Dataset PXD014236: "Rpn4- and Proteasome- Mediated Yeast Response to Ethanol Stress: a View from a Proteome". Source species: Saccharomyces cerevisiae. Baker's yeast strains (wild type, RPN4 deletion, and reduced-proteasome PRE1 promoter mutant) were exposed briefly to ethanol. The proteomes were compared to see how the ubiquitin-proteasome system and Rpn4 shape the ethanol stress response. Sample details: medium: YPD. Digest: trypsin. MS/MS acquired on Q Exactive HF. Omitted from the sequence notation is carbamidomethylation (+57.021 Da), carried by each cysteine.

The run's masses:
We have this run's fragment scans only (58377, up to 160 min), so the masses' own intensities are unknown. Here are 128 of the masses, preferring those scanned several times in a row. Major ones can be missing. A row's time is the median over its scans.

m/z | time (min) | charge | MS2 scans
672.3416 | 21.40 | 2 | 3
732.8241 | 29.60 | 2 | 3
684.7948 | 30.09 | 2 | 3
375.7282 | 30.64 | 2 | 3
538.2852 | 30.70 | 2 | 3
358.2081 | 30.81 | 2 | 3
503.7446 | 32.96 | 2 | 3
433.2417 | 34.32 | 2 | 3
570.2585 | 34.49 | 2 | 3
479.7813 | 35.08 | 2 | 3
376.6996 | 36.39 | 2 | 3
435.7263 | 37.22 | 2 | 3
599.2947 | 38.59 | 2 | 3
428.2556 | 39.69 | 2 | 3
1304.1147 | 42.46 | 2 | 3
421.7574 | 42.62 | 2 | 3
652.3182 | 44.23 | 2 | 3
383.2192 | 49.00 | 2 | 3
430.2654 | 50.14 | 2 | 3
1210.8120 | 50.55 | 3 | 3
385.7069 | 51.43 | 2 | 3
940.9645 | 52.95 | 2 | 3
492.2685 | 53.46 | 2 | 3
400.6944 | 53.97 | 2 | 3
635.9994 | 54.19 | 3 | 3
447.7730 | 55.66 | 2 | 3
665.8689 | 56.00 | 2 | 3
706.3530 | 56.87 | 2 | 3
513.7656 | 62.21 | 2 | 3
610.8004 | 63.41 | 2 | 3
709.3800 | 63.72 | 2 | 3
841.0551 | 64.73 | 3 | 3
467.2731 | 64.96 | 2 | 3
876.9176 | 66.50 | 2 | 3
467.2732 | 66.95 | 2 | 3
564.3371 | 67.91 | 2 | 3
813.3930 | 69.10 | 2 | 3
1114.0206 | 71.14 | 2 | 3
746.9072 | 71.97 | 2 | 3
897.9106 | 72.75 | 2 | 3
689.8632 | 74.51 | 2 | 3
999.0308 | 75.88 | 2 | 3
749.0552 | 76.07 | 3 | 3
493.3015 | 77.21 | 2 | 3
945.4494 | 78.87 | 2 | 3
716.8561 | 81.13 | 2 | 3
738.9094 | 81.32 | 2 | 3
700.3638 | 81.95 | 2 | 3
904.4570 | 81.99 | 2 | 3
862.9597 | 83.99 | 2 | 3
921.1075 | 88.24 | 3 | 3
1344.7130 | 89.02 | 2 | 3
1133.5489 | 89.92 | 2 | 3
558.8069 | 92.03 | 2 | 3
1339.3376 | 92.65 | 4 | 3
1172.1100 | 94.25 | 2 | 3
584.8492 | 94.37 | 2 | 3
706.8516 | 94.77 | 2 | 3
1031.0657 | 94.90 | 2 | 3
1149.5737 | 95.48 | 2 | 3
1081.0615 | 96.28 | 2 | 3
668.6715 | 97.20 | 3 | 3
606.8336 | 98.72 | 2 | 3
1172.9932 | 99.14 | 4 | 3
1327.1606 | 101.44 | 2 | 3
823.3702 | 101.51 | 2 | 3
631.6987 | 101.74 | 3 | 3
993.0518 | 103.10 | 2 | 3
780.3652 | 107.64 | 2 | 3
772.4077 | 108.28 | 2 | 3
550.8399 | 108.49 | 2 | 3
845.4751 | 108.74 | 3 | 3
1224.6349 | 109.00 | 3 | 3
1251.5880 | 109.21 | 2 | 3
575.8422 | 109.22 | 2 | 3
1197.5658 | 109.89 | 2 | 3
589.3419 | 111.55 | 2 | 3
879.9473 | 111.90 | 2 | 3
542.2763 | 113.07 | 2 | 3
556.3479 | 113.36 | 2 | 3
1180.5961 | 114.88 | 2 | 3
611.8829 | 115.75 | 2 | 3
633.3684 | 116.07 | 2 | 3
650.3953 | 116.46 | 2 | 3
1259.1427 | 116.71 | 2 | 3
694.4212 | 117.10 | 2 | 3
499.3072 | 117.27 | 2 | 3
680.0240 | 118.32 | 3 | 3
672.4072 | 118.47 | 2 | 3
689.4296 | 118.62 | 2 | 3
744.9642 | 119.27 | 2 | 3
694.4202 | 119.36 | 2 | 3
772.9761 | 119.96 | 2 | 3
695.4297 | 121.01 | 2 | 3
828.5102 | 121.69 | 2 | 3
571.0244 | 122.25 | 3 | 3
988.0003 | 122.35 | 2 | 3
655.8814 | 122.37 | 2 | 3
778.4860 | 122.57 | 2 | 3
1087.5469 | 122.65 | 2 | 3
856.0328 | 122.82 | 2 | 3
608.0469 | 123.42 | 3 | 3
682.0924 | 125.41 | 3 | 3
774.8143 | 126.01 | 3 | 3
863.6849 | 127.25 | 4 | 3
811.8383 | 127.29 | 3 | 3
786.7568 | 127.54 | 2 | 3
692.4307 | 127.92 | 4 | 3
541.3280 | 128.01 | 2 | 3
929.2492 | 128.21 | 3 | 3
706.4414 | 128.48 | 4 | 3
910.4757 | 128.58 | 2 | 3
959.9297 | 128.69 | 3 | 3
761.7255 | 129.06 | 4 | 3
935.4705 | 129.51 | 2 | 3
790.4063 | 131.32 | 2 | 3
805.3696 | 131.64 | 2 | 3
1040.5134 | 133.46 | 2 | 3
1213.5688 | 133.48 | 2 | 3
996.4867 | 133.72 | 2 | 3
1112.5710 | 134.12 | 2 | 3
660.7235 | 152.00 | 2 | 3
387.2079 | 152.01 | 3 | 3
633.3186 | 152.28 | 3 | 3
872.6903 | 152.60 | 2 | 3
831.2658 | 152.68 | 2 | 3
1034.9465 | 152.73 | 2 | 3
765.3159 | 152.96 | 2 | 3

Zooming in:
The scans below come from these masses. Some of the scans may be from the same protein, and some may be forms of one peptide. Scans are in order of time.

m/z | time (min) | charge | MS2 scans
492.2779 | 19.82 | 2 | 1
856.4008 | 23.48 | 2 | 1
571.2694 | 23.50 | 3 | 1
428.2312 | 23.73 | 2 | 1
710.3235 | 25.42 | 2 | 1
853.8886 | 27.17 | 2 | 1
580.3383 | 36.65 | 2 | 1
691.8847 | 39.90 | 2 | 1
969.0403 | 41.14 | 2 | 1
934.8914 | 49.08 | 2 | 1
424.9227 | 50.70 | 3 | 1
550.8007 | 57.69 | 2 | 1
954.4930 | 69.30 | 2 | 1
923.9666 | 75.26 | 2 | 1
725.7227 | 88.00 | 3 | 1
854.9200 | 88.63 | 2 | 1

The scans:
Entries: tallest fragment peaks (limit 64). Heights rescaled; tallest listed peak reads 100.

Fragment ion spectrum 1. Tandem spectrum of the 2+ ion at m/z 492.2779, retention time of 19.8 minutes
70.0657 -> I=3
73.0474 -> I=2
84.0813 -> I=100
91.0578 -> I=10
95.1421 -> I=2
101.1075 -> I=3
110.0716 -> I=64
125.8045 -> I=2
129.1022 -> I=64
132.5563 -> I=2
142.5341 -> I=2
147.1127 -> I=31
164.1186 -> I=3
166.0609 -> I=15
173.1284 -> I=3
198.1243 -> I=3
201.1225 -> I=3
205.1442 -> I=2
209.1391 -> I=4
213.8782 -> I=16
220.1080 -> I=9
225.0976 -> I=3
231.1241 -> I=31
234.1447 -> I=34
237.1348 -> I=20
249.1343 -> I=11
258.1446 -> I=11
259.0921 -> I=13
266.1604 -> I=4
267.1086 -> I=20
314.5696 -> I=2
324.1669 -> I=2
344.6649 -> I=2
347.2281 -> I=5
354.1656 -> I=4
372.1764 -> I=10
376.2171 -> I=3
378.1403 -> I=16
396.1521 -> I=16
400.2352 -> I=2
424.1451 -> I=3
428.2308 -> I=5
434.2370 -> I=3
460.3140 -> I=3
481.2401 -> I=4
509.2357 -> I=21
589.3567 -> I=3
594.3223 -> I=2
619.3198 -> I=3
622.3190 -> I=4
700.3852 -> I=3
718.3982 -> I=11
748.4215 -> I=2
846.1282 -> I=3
Leading candidate: KHEELLSK
Certainty: 99%
Close rivals: none close
Protein: Nuclear segregation protein BFR1 (BFR1, P38934)
Matched peaks: 84.0813 is imm. K-NH3, 110.0716 is imm. H, 129.1022 is y1-H2O, 234.1447 is y2, 147.1127 is y1, 509.2357 is internal HEEL, 378.1403 is internal HEE-H2O, 396.1521 is internal HEE, 249.1343 is b2-NH3, 718.3982 is y6, 372.1764 is internal EEL, 347.2281 is y3, 428.2308 is y7^2+, 266.1604 is b2, 354.1656 is internal EEL-H2O, 101.1075 is a1, 700.3852 is y6-H2O, 460.3140 is y4, 619.3198 is b5-H2O, 589.3567 is y5

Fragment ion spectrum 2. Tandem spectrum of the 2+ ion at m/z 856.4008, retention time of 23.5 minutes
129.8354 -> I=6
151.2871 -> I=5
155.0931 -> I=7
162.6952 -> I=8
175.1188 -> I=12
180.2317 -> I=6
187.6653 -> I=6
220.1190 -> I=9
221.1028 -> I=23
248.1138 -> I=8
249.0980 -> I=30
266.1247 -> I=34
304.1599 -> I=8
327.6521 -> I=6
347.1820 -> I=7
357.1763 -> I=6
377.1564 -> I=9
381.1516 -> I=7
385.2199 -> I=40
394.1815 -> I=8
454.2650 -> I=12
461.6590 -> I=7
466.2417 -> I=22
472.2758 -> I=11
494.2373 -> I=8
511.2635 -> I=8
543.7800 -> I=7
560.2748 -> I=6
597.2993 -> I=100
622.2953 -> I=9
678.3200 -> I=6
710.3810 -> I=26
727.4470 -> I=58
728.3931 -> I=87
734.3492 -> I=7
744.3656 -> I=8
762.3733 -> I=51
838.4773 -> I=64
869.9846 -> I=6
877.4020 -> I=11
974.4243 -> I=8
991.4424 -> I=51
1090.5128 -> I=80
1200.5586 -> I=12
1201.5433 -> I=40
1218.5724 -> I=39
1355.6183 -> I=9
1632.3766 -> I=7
Leading candidate: IDQHQVNDTTQQER
Certainty: 99%
Close rivals: none close
Protein: Nuclear segregation protein BFR1 (BFR1, P38934)
Matched peaks: 1090.5128 is y9, 991.4424 is y8, 762.3733 is y6, 1201.5433 is y10-NH3, 1218.5724 is y10, 466.2417 is a4, 1200.5586 is y10-H2O, 175.1188 is y1, 877.4020 is y7, 622.2953 is b5, 1355.6183 is y11, 974.4243 is y8-NH3, 744.3656 is y6-H2O, 304.1599 is y2, 394.1815 is internal QHQ, 494.2373 is b4, 381.1516 is internal DQH, 678.3200 is y11^2+, 560.2748 is y4, 357.1763 is b3

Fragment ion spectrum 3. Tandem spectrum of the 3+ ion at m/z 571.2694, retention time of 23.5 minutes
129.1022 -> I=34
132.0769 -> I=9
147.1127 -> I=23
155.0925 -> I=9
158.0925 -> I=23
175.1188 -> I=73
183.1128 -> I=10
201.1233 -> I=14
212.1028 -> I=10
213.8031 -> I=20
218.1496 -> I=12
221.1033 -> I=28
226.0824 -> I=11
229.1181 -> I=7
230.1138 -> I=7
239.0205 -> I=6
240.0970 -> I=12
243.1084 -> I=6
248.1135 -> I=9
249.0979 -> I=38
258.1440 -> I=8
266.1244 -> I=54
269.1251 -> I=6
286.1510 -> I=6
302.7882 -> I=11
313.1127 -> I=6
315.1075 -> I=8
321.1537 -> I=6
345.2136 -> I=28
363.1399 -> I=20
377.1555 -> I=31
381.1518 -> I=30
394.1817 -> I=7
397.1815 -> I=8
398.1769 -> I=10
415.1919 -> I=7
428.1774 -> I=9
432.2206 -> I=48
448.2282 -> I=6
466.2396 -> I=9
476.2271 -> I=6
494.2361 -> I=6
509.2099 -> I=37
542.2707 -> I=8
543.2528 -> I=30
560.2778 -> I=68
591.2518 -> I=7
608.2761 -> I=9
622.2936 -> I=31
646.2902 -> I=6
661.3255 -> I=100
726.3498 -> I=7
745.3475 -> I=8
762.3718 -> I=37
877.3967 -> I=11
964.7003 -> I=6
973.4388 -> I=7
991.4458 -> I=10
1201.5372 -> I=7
The same neutral mass as scan 2, in a different charge state and at about the same time. Recurring here: scan 2's b4, b5, y1, y4, y6, y7 and y8.
Leading candidate: IDQHQVNDTTQQER
Certainty: 99%
Close rivals: none close
Protein: Nuclear segregation protein BFR1 (BFR1, P38934)
Matched peaks: 661.3255 is y5, 175.1188 is y1, 560.2778 is y4, 266.1244 is internal QH, 432.2206 is y3, 762.3718 is y6, 509.2099 is internal DQHQ, 622.2936 is b5, 543.2528 is y4-NH3, 381.1518 is internal DQH, 158.0925 is y1-NH3, 201.1233 is a2, 877.3967 is y7, 991.4458 is y8, 212.1028 is internal TQ-H2O, 466.2396 is a4, 745.3475 is y6-NH3, 542.2707 is y4-H2O, 1201.5372 is y10-NH3, 415.1919 is y3-NH3, 230.1138 is internal TQ, 229.1181 is b2, 973.4388 is y8-H2O, 394.1817 is internal QHQ, 476.2271 is b4-H2O, 494.2361 is b4, 286.1510 is y2-H2O

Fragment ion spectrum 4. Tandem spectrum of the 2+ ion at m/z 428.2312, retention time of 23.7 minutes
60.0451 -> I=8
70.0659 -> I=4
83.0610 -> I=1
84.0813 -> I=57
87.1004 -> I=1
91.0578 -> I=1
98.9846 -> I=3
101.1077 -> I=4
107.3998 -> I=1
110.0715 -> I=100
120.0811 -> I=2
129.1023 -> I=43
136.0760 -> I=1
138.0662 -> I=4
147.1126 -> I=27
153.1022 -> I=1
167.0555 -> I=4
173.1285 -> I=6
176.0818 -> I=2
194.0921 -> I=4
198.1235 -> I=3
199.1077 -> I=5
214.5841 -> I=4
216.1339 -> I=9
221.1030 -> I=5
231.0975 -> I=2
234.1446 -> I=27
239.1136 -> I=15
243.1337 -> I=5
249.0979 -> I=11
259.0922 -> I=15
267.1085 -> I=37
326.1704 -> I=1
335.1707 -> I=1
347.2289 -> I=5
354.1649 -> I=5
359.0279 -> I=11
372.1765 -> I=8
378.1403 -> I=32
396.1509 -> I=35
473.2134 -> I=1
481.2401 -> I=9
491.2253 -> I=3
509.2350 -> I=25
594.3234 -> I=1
Relative to scan 1, this peptide measures about 128.09 Da lighter. Recurring here: scan 1's y1, y2 and y3.
Leading candidate: HEELLSK
Certainty: 99%
Close rivals: none close
Protein: Nuclear segregation protein BFR1 (BFR1, P38934)
Matched peaks: 110.0715 is imm. H, 84.0813 is imm. K-NH3, 129.1023 is y1-H2O, 267.1085 is b2, 396.1509 is b3, 378.1403 is b3-H2O, 234.1446 is y2, 147.1126 is y1, 509.2350 is b4, 239.1136 is a2, 259.0922 is internal EE, 249.0979 is b2-H2O, 216.1339 is y2-H2O, 481.2401 is a4, 372.1765 is internal EEL, 60.0451 is imm. S, 243.1337 is internal EL, 354.1649 is internal EEL-H2O, 347.2289 is y3, 101.1077 is imm. K, 491.2253 is b4-H2O, 231.0975 is internal EE-CO

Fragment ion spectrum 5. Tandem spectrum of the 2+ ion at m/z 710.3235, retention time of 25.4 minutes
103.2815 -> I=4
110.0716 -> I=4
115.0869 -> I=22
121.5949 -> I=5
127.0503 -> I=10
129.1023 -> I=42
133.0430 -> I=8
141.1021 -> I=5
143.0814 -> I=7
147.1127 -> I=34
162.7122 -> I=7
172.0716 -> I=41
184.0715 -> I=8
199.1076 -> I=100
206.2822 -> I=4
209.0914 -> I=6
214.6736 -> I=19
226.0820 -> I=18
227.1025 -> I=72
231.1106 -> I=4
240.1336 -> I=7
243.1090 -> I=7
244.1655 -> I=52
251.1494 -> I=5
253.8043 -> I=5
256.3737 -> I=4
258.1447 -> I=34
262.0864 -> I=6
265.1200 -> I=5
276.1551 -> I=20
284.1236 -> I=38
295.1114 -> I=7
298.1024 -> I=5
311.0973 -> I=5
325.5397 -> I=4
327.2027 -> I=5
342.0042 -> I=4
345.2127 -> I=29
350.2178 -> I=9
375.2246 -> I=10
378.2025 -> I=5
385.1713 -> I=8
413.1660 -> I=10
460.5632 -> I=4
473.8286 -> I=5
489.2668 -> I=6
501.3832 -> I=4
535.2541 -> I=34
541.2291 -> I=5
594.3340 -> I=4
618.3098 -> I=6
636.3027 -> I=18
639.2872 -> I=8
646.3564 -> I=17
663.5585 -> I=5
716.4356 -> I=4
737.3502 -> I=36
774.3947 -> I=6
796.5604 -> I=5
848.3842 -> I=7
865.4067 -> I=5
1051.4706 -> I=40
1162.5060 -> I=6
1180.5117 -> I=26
Leading candidate: AAPEGEQTTCVEK
Certainty: 99%
Close rivals: none close
Protein: ATP-dependent RNA helicase HAS1 (HAS1, Q03532)
Matched peaks: 129.1023 is y1-H2O, 1051.4706 is y9, 284.1236 is internal PEG, 737.3502 is y6, 535.2541 is y4, 147.1127 is y1, 258.1447 is y2-H2O, 1180.5117 is y10, 115.0869 is a2, 276.1551 is y2, 636.3027 is y5, 413.1660 is internal PEGE, 375.2246 is y3, 133.0430 is imm. C(cam), 639.2872 is y11^2+, 143.0814 is b2, 240.1336 is b3, 848.3842 is y7-NH3, 1162.5060 is y10-H2O, 541.2291 is internal PEGEQ, 865.4067 is y7

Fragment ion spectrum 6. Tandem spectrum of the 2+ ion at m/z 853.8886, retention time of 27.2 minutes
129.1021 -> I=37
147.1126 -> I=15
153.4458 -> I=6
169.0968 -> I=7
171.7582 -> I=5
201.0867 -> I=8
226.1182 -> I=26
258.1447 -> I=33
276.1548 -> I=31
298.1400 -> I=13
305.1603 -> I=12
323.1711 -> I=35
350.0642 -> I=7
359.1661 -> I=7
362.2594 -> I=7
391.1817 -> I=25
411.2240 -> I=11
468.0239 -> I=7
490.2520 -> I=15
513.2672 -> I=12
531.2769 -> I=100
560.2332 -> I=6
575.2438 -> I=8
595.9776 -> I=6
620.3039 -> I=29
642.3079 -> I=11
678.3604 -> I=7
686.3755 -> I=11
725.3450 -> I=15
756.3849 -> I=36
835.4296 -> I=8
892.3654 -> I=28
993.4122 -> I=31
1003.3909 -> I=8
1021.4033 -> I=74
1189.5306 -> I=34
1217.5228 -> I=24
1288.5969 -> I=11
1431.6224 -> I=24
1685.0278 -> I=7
Leading candidate: SRDSESTEEPVVDEK
Certainty: 99%
Close rivals: none close
Protein: ATP-dependent RNA helicase HAS1 (HAS1, Q03532)
Matched peaks: 1021.4033 is b9, 129.1021 is y1-H2O, 1189.5306 is a11, 258.1447 is y2-H2O, 276.1548 is y2, 993.4122 is a9, 892.3654 is b8, 391.1817 is y3, 1431.6224 is b13, 1217.5228 is b11, 490.2520 is y4, 147.1126 is y1, 686.3755 is y6, 411.2240 is internal PVVD, 1003.3909 is b9-H2O, 575.2438 is b5, 359.1661 is b3

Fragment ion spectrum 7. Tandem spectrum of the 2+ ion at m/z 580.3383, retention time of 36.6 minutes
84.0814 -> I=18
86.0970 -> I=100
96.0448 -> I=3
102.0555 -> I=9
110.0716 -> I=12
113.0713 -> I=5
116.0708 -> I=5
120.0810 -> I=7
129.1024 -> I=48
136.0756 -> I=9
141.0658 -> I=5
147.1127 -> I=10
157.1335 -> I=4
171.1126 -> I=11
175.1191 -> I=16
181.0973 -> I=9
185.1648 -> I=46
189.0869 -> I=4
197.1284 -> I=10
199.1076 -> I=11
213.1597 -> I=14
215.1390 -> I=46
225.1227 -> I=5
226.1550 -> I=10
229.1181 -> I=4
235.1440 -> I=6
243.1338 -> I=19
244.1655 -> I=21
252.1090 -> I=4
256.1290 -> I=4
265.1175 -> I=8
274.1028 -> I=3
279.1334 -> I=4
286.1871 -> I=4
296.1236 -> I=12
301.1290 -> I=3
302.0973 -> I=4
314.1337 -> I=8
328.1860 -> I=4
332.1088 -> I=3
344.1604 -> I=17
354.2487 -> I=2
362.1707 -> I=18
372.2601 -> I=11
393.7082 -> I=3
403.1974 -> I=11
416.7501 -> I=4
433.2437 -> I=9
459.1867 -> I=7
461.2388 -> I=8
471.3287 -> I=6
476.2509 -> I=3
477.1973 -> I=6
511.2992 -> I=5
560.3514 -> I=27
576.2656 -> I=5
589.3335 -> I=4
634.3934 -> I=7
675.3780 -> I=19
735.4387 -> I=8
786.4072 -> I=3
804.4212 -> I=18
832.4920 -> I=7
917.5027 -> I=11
Leading candidate: VLDPTYVKPK
Certainty: 99%
Close rivals: none close
Protein: Nuclear segregation protein BFR1 (BFR1, P38934)
Matched peaks: 86.0970 is imm. L/I, 129.1024 is y1-H2O, 185.1648 is a2, 244.1655 is y2, 362.1707 is internal PTY, 84.0814 is imm. K-NH3, 344.1604 is internal PTY-H2O, 213.1597 is b2, 296.1236 is internal DPT-H2O, 372.2601 is y3, 226.1550 is y2-H2O, 147.1127 is y1, 136.0756 is imm. Y, 461.2388 is internal PTYV, 735.4387 is y6, 314.1337 is internal DPT, 832.4920 is y7, 634.3934 is y5, 471.3287 is y4, 477.1973 is internal DPTY, 416.7501 is y7^2+, 328.1860 is b3, 589.3335 is internal PTYVK, 354.2487 is y3-H2O

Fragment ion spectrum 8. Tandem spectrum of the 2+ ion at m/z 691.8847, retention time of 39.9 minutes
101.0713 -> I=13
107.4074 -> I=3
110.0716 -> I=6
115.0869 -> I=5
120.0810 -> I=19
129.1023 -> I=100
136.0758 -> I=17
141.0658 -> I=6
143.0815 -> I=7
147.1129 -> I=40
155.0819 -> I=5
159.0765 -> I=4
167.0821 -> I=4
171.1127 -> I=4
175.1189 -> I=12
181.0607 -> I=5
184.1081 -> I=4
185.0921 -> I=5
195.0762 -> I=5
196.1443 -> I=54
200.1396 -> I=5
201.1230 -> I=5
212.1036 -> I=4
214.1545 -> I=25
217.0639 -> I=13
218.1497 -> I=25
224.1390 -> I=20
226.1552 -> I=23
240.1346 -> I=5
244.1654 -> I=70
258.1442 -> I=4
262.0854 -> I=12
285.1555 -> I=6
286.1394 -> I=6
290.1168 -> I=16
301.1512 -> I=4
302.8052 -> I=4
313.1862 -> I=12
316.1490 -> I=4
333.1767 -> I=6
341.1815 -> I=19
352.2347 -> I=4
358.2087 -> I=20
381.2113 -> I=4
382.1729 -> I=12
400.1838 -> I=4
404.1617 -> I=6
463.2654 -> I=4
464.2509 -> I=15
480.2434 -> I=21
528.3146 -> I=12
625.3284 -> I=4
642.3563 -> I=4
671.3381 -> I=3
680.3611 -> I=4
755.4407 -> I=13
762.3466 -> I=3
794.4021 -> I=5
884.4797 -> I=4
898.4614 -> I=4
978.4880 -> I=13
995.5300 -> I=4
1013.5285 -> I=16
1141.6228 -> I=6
Leading candidate: QLKEELNGLNPK
Certainty: 99%
Close rivals: none close
Protein: Nuclear segregation protein BFR1 (BFR1, P38934)
Matched peaks: 129.1023 is y1-H2O, 244.1654 is y2, 147.1129 is y1, 214.1545 is a2, 226.1552 is y2-H2O, 224.1390 is b2-H2O, 358.2087 is y3, 341.1815 is y3-NH3, 1013.5285 is y9, 755.4407 is y7, 101.0713 is a1, 528.3146 is y5, 285.1555 is internal LNG, 1141.6228 is y10, 642.3563 is y6, 884.4797 is y8, 352.2347 is b3-H2O, 625.3284 is y6-NH3

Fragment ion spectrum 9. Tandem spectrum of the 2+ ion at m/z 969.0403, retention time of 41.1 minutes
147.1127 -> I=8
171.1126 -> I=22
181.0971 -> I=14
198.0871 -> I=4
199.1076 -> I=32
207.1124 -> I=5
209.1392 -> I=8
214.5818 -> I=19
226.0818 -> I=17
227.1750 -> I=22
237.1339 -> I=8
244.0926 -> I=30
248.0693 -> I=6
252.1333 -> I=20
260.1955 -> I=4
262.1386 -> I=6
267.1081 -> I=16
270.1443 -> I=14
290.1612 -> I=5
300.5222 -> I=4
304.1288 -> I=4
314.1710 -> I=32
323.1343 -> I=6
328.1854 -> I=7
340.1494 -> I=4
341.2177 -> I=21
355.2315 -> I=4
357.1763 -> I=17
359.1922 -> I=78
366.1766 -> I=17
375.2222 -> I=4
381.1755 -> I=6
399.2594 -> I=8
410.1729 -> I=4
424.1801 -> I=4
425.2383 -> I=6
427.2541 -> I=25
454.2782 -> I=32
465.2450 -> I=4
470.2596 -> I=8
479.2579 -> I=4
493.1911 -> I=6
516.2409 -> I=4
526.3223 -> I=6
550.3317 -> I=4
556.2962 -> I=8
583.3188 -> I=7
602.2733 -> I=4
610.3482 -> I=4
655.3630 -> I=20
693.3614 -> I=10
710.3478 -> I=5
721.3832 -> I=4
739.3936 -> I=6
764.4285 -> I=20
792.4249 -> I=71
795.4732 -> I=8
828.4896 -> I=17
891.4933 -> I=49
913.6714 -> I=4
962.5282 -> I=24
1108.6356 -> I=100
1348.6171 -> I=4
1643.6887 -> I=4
Leading candidate: AELLNYIDLPVLELHGK
Certainty: 45%
Close rivals: none close
Protein: ATP-dependent RNA helicase HAS1 (HAS1, Q03532), if the peptide is right
Matched peaks: 454.2782 is y4, 314.1710 is b3, 427.2541 is b4, 795.4732 is y7, 147.1127 is y1, 399.2594 is a4, 583.3188 is y5

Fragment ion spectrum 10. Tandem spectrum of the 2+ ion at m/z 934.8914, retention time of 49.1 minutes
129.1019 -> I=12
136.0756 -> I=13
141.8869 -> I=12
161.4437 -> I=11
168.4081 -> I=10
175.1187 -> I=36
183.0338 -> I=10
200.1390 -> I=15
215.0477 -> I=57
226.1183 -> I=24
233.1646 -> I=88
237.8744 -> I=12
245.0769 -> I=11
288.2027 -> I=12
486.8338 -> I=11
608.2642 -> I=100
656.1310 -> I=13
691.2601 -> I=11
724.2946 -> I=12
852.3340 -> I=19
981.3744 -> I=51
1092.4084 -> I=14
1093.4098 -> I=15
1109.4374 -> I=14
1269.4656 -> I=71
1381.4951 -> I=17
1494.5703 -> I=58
Leading candidate: FINPQCQEEDCCIR
Certainty: 99%
Close rivals: none close
Protein: AP-1-like transcription factor YAP3 (YAP3, P38749)
Matched peaks: 608.2642 is y4, 233.1646 is a2, 1269.4656 is y9, 1494.5703 is y11, 981.3744 is y7, 175.1187 is y1, 226.1183 is internal PQ, 852.3340 is y6, 1093.4098 is y8-NH3 isotope, 1092.4084 is y8-NH3, 1109.4374 is y8, 288.2027 is y2, 245.0769 is internal ED

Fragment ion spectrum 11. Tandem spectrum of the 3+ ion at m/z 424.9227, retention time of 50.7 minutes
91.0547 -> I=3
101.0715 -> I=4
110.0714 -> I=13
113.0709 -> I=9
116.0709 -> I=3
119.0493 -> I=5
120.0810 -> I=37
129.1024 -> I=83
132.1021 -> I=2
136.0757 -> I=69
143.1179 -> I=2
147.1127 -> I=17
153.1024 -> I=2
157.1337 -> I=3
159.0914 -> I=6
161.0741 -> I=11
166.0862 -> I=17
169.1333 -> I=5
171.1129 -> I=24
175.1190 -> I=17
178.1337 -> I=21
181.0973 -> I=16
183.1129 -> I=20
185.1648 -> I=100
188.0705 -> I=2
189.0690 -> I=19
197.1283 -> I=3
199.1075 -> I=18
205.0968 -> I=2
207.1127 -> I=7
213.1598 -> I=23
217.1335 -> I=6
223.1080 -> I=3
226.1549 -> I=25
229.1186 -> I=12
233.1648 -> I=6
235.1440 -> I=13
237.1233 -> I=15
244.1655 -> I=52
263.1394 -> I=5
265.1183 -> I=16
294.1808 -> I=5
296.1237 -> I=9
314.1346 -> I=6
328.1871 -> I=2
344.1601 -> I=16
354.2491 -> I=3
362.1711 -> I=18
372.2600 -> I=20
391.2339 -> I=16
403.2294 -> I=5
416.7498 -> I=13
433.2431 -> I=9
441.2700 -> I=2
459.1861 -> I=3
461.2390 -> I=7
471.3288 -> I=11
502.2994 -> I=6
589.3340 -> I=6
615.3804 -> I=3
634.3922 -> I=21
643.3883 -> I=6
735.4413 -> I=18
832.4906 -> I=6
Relative to scan 7, this peptide measures about 113.08 Da heavier. Recurring here: that scan's y1, y2, y3, y4, y5, y6, y7 and y7^2+. Shifted by that mass: scan 7's b3 to 441.2700 (b4 here).
Leading candidate: LVLDPTYVKPK
Certainty: 99%
Close rivals: none close
Protein: Nuclear segregation protein BFR1 (BFR1, P38934)
Matched peaks: 185.1648 is a2, 129.1024 is y1-H2O, 136.0757 is imm. Y, 244.1655 is y2, 226.1549 is y2-H2O, 213.1598 is b2, 634.3922 is y5, 372.2600 is y3, 362.1711 is internal PTY, 735.4413 is y6, 147.1127 is y1, 344.1601 is internal PTY-H2O, 391.2339 is internal YVK, 416.7498 is y7^2+, 471.3288 is y4, 296.1237 is internal DPT-H2O, 461.2390 is internal PTYV, 832.4906 is y7, 314.1346 is internal DPT, 589.3340 is internal PTYVK, 354.2491 is y3-H2O, 328.1871 is internal VLD, 441.2700 is b4

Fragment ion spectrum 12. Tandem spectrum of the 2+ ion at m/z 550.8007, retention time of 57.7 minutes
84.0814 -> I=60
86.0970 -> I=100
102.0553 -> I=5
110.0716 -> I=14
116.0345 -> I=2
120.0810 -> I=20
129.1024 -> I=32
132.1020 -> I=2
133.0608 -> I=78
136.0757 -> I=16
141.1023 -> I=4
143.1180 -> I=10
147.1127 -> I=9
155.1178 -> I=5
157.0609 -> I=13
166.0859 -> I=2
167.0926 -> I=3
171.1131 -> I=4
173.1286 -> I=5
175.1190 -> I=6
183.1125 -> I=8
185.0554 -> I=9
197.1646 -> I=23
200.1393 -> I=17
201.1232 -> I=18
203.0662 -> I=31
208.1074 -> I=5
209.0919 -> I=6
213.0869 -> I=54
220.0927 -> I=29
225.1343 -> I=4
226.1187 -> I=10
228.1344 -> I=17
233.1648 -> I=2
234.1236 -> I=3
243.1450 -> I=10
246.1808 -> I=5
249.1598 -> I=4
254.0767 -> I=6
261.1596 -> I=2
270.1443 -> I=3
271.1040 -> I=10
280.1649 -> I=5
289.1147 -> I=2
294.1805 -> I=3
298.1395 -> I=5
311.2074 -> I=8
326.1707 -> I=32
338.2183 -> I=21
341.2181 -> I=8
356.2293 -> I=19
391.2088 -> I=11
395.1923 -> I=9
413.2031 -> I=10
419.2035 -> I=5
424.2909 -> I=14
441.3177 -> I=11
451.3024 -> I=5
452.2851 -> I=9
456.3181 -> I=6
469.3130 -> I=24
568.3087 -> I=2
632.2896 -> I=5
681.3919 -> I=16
Leading candidate: KNILPDLSSN
Certainty: 99%
Close rivals: none close
Protein: Nuclear segregation protein BFR1 (BFR1, P38934)
Matched peaks: 86.0970 is imm. L/I, 133.0608 is y1, 84.0814 is imm. K-NH3, 213.0869 is internal PD, 326.1707 is internal LPD, 203.0662 is y2-NH3, 220.0927 is y2, 469.3130 is b4, 338.2183 is b3-H2O, 356.2293 is b3, 201.1232 is internal LS, 228.1344 is internal NI, 200.1393 is internal NI-CO, 681.3919 is b6, 441.3177 is a4, 413.2031 is internal PDLS, 243.1450 is b2, 226.1187 is b2-NH3, 452.2851 is b4-NH3, 341.2181 is internal NIL, 183.1125 is internal LS-H2O, 451.3024 is b4-H2O, 173.1286 is internal LS-CO, 632.2896 is y6, 225.1343 is b2-H2O, 289.1147 is y3-H2O, 116.0345 is y1-NH3

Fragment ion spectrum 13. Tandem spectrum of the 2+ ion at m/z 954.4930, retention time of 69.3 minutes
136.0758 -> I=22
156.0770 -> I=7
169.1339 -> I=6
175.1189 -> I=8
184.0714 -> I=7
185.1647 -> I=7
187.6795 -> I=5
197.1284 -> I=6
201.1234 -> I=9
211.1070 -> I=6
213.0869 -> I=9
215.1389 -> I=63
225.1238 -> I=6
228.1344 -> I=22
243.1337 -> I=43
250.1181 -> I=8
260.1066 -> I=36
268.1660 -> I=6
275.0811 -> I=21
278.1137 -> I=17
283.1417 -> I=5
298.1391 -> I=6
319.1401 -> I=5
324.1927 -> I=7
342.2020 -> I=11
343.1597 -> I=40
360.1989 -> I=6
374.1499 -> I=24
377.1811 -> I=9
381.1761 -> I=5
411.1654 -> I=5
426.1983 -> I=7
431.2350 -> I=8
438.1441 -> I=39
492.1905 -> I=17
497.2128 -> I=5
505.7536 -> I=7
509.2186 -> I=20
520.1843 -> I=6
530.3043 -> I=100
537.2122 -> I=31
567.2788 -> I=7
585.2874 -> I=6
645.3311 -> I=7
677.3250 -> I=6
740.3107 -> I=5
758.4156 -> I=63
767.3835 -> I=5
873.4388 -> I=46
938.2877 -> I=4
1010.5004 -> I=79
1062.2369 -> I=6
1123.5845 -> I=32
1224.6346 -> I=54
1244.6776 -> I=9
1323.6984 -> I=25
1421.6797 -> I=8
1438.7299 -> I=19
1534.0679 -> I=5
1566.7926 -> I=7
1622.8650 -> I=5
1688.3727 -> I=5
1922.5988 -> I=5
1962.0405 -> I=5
Leading candidate: EIVQDVTLHDLDVANAR
Certainty: 99%
Close rivals: none close
Protein: RuvB-like protein 1 (RVB1, Q03940)
Matched peaks: 530.3043 is y5, 1010.5004 is y9, 215.1389 is a2, 758.4156 is y7, 1224.6346 is y11, 873.4388 is y8, 243.1337 is b2, 343.1597 is internal VQD, 1123.5845 is y10, 1323.6984 is y12, 228.1344 is internal VQ, 1438.7299 is y13, 342.2020 is b3, 201.1234 is internal VT, 175.1189 is y1, 431.2350 is y4, 567.2788 is b5-H2O, 505.7536 is y9^2+, 645.3311 is y6, 324.1927 is b3-H2O, 1566.7926 is y14, 585.2874 is b5, 225.1238 is b2-H2O, 360.1989 is y3

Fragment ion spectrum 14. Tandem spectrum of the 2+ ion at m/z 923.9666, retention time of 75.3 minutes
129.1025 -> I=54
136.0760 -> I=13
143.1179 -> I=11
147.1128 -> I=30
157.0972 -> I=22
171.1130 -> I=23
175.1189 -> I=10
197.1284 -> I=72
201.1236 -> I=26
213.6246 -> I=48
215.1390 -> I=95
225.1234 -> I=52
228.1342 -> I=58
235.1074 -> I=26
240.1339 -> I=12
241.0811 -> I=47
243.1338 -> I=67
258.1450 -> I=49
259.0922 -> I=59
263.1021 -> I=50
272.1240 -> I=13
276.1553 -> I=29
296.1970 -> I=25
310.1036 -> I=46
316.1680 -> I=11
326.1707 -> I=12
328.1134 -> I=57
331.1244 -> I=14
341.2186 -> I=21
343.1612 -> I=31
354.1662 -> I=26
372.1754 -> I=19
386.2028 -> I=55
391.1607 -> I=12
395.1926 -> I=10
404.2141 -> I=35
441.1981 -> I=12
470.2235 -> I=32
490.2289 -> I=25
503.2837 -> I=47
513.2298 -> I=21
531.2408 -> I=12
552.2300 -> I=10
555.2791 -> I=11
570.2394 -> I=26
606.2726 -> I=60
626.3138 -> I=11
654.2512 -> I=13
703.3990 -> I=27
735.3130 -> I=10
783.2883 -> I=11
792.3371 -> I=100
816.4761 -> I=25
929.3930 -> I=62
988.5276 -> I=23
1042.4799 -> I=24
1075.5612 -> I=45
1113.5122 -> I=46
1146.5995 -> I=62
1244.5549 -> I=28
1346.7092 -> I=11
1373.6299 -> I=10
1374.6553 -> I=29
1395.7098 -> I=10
Leading candidate: EIEESIASGDLSLVQEK
Certainty: 99%
Close rivals: none close
Protein: Nuclear segregation protein BFR1 (BFR1, P38934)
Matched peaks: 215.1390 is a2, 243.1338 is b2, 1146.5995 is y11, 386.2028 is y3-H2O, 129.1025 is y1-H2O, 225.1234 is b2-H2O, 258.1450 is y2-H2O, 503.2837 is y4, 1075.5612 is y10, 404.2141 is y3, 147.1128 is y1, 276.1553 is y2, 703.3990 is y6, 570.2394 is b5-H2O, 354.1662 is b3-H2O, 816.4761 is y7, 988.5276 is y9, 341.2186 is internal LVQ, 372.1754 is b3, 331.1244 is internal ASGD, 1346.7092 is y13

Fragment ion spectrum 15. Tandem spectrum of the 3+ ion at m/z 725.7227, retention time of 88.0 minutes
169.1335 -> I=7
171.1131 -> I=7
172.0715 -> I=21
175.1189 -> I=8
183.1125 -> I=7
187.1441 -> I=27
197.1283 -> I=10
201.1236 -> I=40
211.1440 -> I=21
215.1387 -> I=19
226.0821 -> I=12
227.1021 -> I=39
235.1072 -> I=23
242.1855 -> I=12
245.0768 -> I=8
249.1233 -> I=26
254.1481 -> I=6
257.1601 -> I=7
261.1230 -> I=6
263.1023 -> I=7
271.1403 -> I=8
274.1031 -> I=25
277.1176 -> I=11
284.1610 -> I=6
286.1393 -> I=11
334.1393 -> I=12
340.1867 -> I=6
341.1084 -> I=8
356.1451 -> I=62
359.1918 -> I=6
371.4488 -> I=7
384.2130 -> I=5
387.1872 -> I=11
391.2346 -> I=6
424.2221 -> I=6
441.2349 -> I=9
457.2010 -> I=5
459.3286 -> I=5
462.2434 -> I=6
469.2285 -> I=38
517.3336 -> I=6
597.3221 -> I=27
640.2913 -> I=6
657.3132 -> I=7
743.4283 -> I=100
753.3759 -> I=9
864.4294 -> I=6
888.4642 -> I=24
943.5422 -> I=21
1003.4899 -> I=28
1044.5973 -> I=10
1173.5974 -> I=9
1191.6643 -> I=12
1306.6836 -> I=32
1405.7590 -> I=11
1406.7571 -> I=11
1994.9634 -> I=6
Leading candidate: ITDGLGNVVDFTSLPEELKK
Certainty: 90%
Close rivals: none close
Protein: Nucleoporin POM152 (POM152, P39685)
Matched peaks: 743.4283 is y6, 356.1451 is internal PEE, 469.2285 is internal LPEE, 1306.6836 is y11, 187.1441 is a2, 597.3221 is internal PEELK, 274.1031 is internal TDG, 943.5422 is y8, 215.1387 is b2, 1191.6643 is y10, 1406.7571 is y12 isotope, 1405.7590 is y12, 387.1872 is b4, 286.1393 is internal DGL, 1044.5973 is y9, 197.1283 is b2-H2O, 753.3759 is b8-NH3, 271.1403 is internal GNV, 517.3336 is y4, 340.1867 is internal LPE, 359.1918 is a4

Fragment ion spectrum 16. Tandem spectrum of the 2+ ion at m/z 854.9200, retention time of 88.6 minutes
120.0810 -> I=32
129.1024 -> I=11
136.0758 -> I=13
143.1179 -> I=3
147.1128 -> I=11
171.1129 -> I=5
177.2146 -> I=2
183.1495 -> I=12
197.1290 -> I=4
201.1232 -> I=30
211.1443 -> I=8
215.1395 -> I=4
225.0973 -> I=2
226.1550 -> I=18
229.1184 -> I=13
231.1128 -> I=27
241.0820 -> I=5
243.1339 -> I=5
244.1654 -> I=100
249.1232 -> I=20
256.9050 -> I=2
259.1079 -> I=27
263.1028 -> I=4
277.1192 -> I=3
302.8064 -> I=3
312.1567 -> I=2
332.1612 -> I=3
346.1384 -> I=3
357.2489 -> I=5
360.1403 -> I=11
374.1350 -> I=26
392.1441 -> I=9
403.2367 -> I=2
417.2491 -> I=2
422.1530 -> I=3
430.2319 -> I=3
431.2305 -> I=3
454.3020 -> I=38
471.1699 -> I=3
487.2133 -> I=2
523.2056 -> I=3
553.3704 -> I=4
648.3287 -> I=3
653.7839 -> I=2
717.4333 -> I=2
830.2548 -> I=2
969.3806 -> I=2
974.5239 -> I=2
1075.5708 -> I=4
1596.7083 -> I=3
Leading candidate: EFDLETEEYVPLPK
Certainty: 99%
Close rivals: none close
Protein: RuvB-like protein 1 (RVB1, Q03940)
Matched peaks: 244.1654 is y2, 454.3020 is y4, 120.0810 is imm. F, 201.1232 is internal DL-CO, 259.1079 is b2-H2O, 374.1350 is b3-H2O, 249.1232 is a2, 226.1550 is y2-H2O, 136.0758 is imm. Y, 229.1184 is internal DL, 183.1495 is internal PL-CO, 147.1128 is y1, 360.1403 is internal ETE, 129.1024 is y1-H2O, 392.1441 is b3, 211.1443 is internal PL, 243.1339 is internal LE, 357.2489 is y3, 553.3704 is y5, 263.1028 is internal FD, 197.1290 is internal VP, 1075.5708 is y9, 215.1395 is internal LE-CO, 422.1530 is internal EEY, 277.1192 is b2, 523.2056 is internal TEEY, 487.2133 is b4-H2O, 974.5239 is y8

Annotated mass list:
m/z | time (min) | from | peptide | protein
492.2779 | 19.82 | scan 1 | KHEELLSK | BFR1
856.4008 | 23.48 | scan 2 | IDQHQVNDTTQQER | BFR1
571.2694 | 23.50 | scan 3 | IDQHQVNDTTQQER | BFR1
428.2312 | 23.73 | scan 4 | HEELLSK | BFR1
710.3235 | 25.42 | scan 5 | AAPEGEQTTCVEK | HAS1
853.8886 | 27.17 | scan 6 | SRDSESTEEPVVDEK | HAS1
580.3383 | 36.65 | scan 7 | VLDPTYVKPK | BFR1
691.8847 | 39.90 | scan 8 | QLKEELNGLNPK | BFR1
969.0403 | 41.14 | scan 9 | AELLNYIDLPVLELHGK (only a guess) | HAS1, if the peptide is right
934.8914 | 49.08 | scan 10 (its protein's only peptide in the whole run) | FINPQCQEEDCCIR | YAP3 (rests on one peptide)
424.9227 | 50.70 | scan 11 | LVLDPTYVKPK | BFR1
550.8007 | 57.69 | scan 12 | KNILPDLSSN | BFR1
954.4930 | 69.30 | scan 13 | EIVQDVTLHDLDVANAR | RVB1
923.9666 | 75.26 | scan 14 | EIEESIASGDLSLVQEK | BFR1
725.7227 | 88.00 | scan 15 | ITDGLGNVVDFTSLPEELKK | POM152
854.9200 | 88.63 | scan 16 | EFDLETEEYVPLPK | RVB1

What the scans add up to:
- Scans 1, 2, 3, 4, 7, 8, 11, 12 and 14: 8 peptides of Nuclear segregation protein BFR1 (BFR1, P38934). These scans cover residues 41-54, 118-134, 169-180, 297-317 and 412-419 of its 470 residues.
- Scans 5 and 6: 2 peptides of ATP-dependent RNA helicase HAS1 (HAS1, Q03532). These scans cover residues 9-23 and 31-43 of its 505 residues. Scan 9 may belong here too.
- Scans 13 and 16: 2 peptides of RuvB-like protein 1 (RVB1, Q03940). These scans cover residues 221-234 and 242-258 of its 463 residues.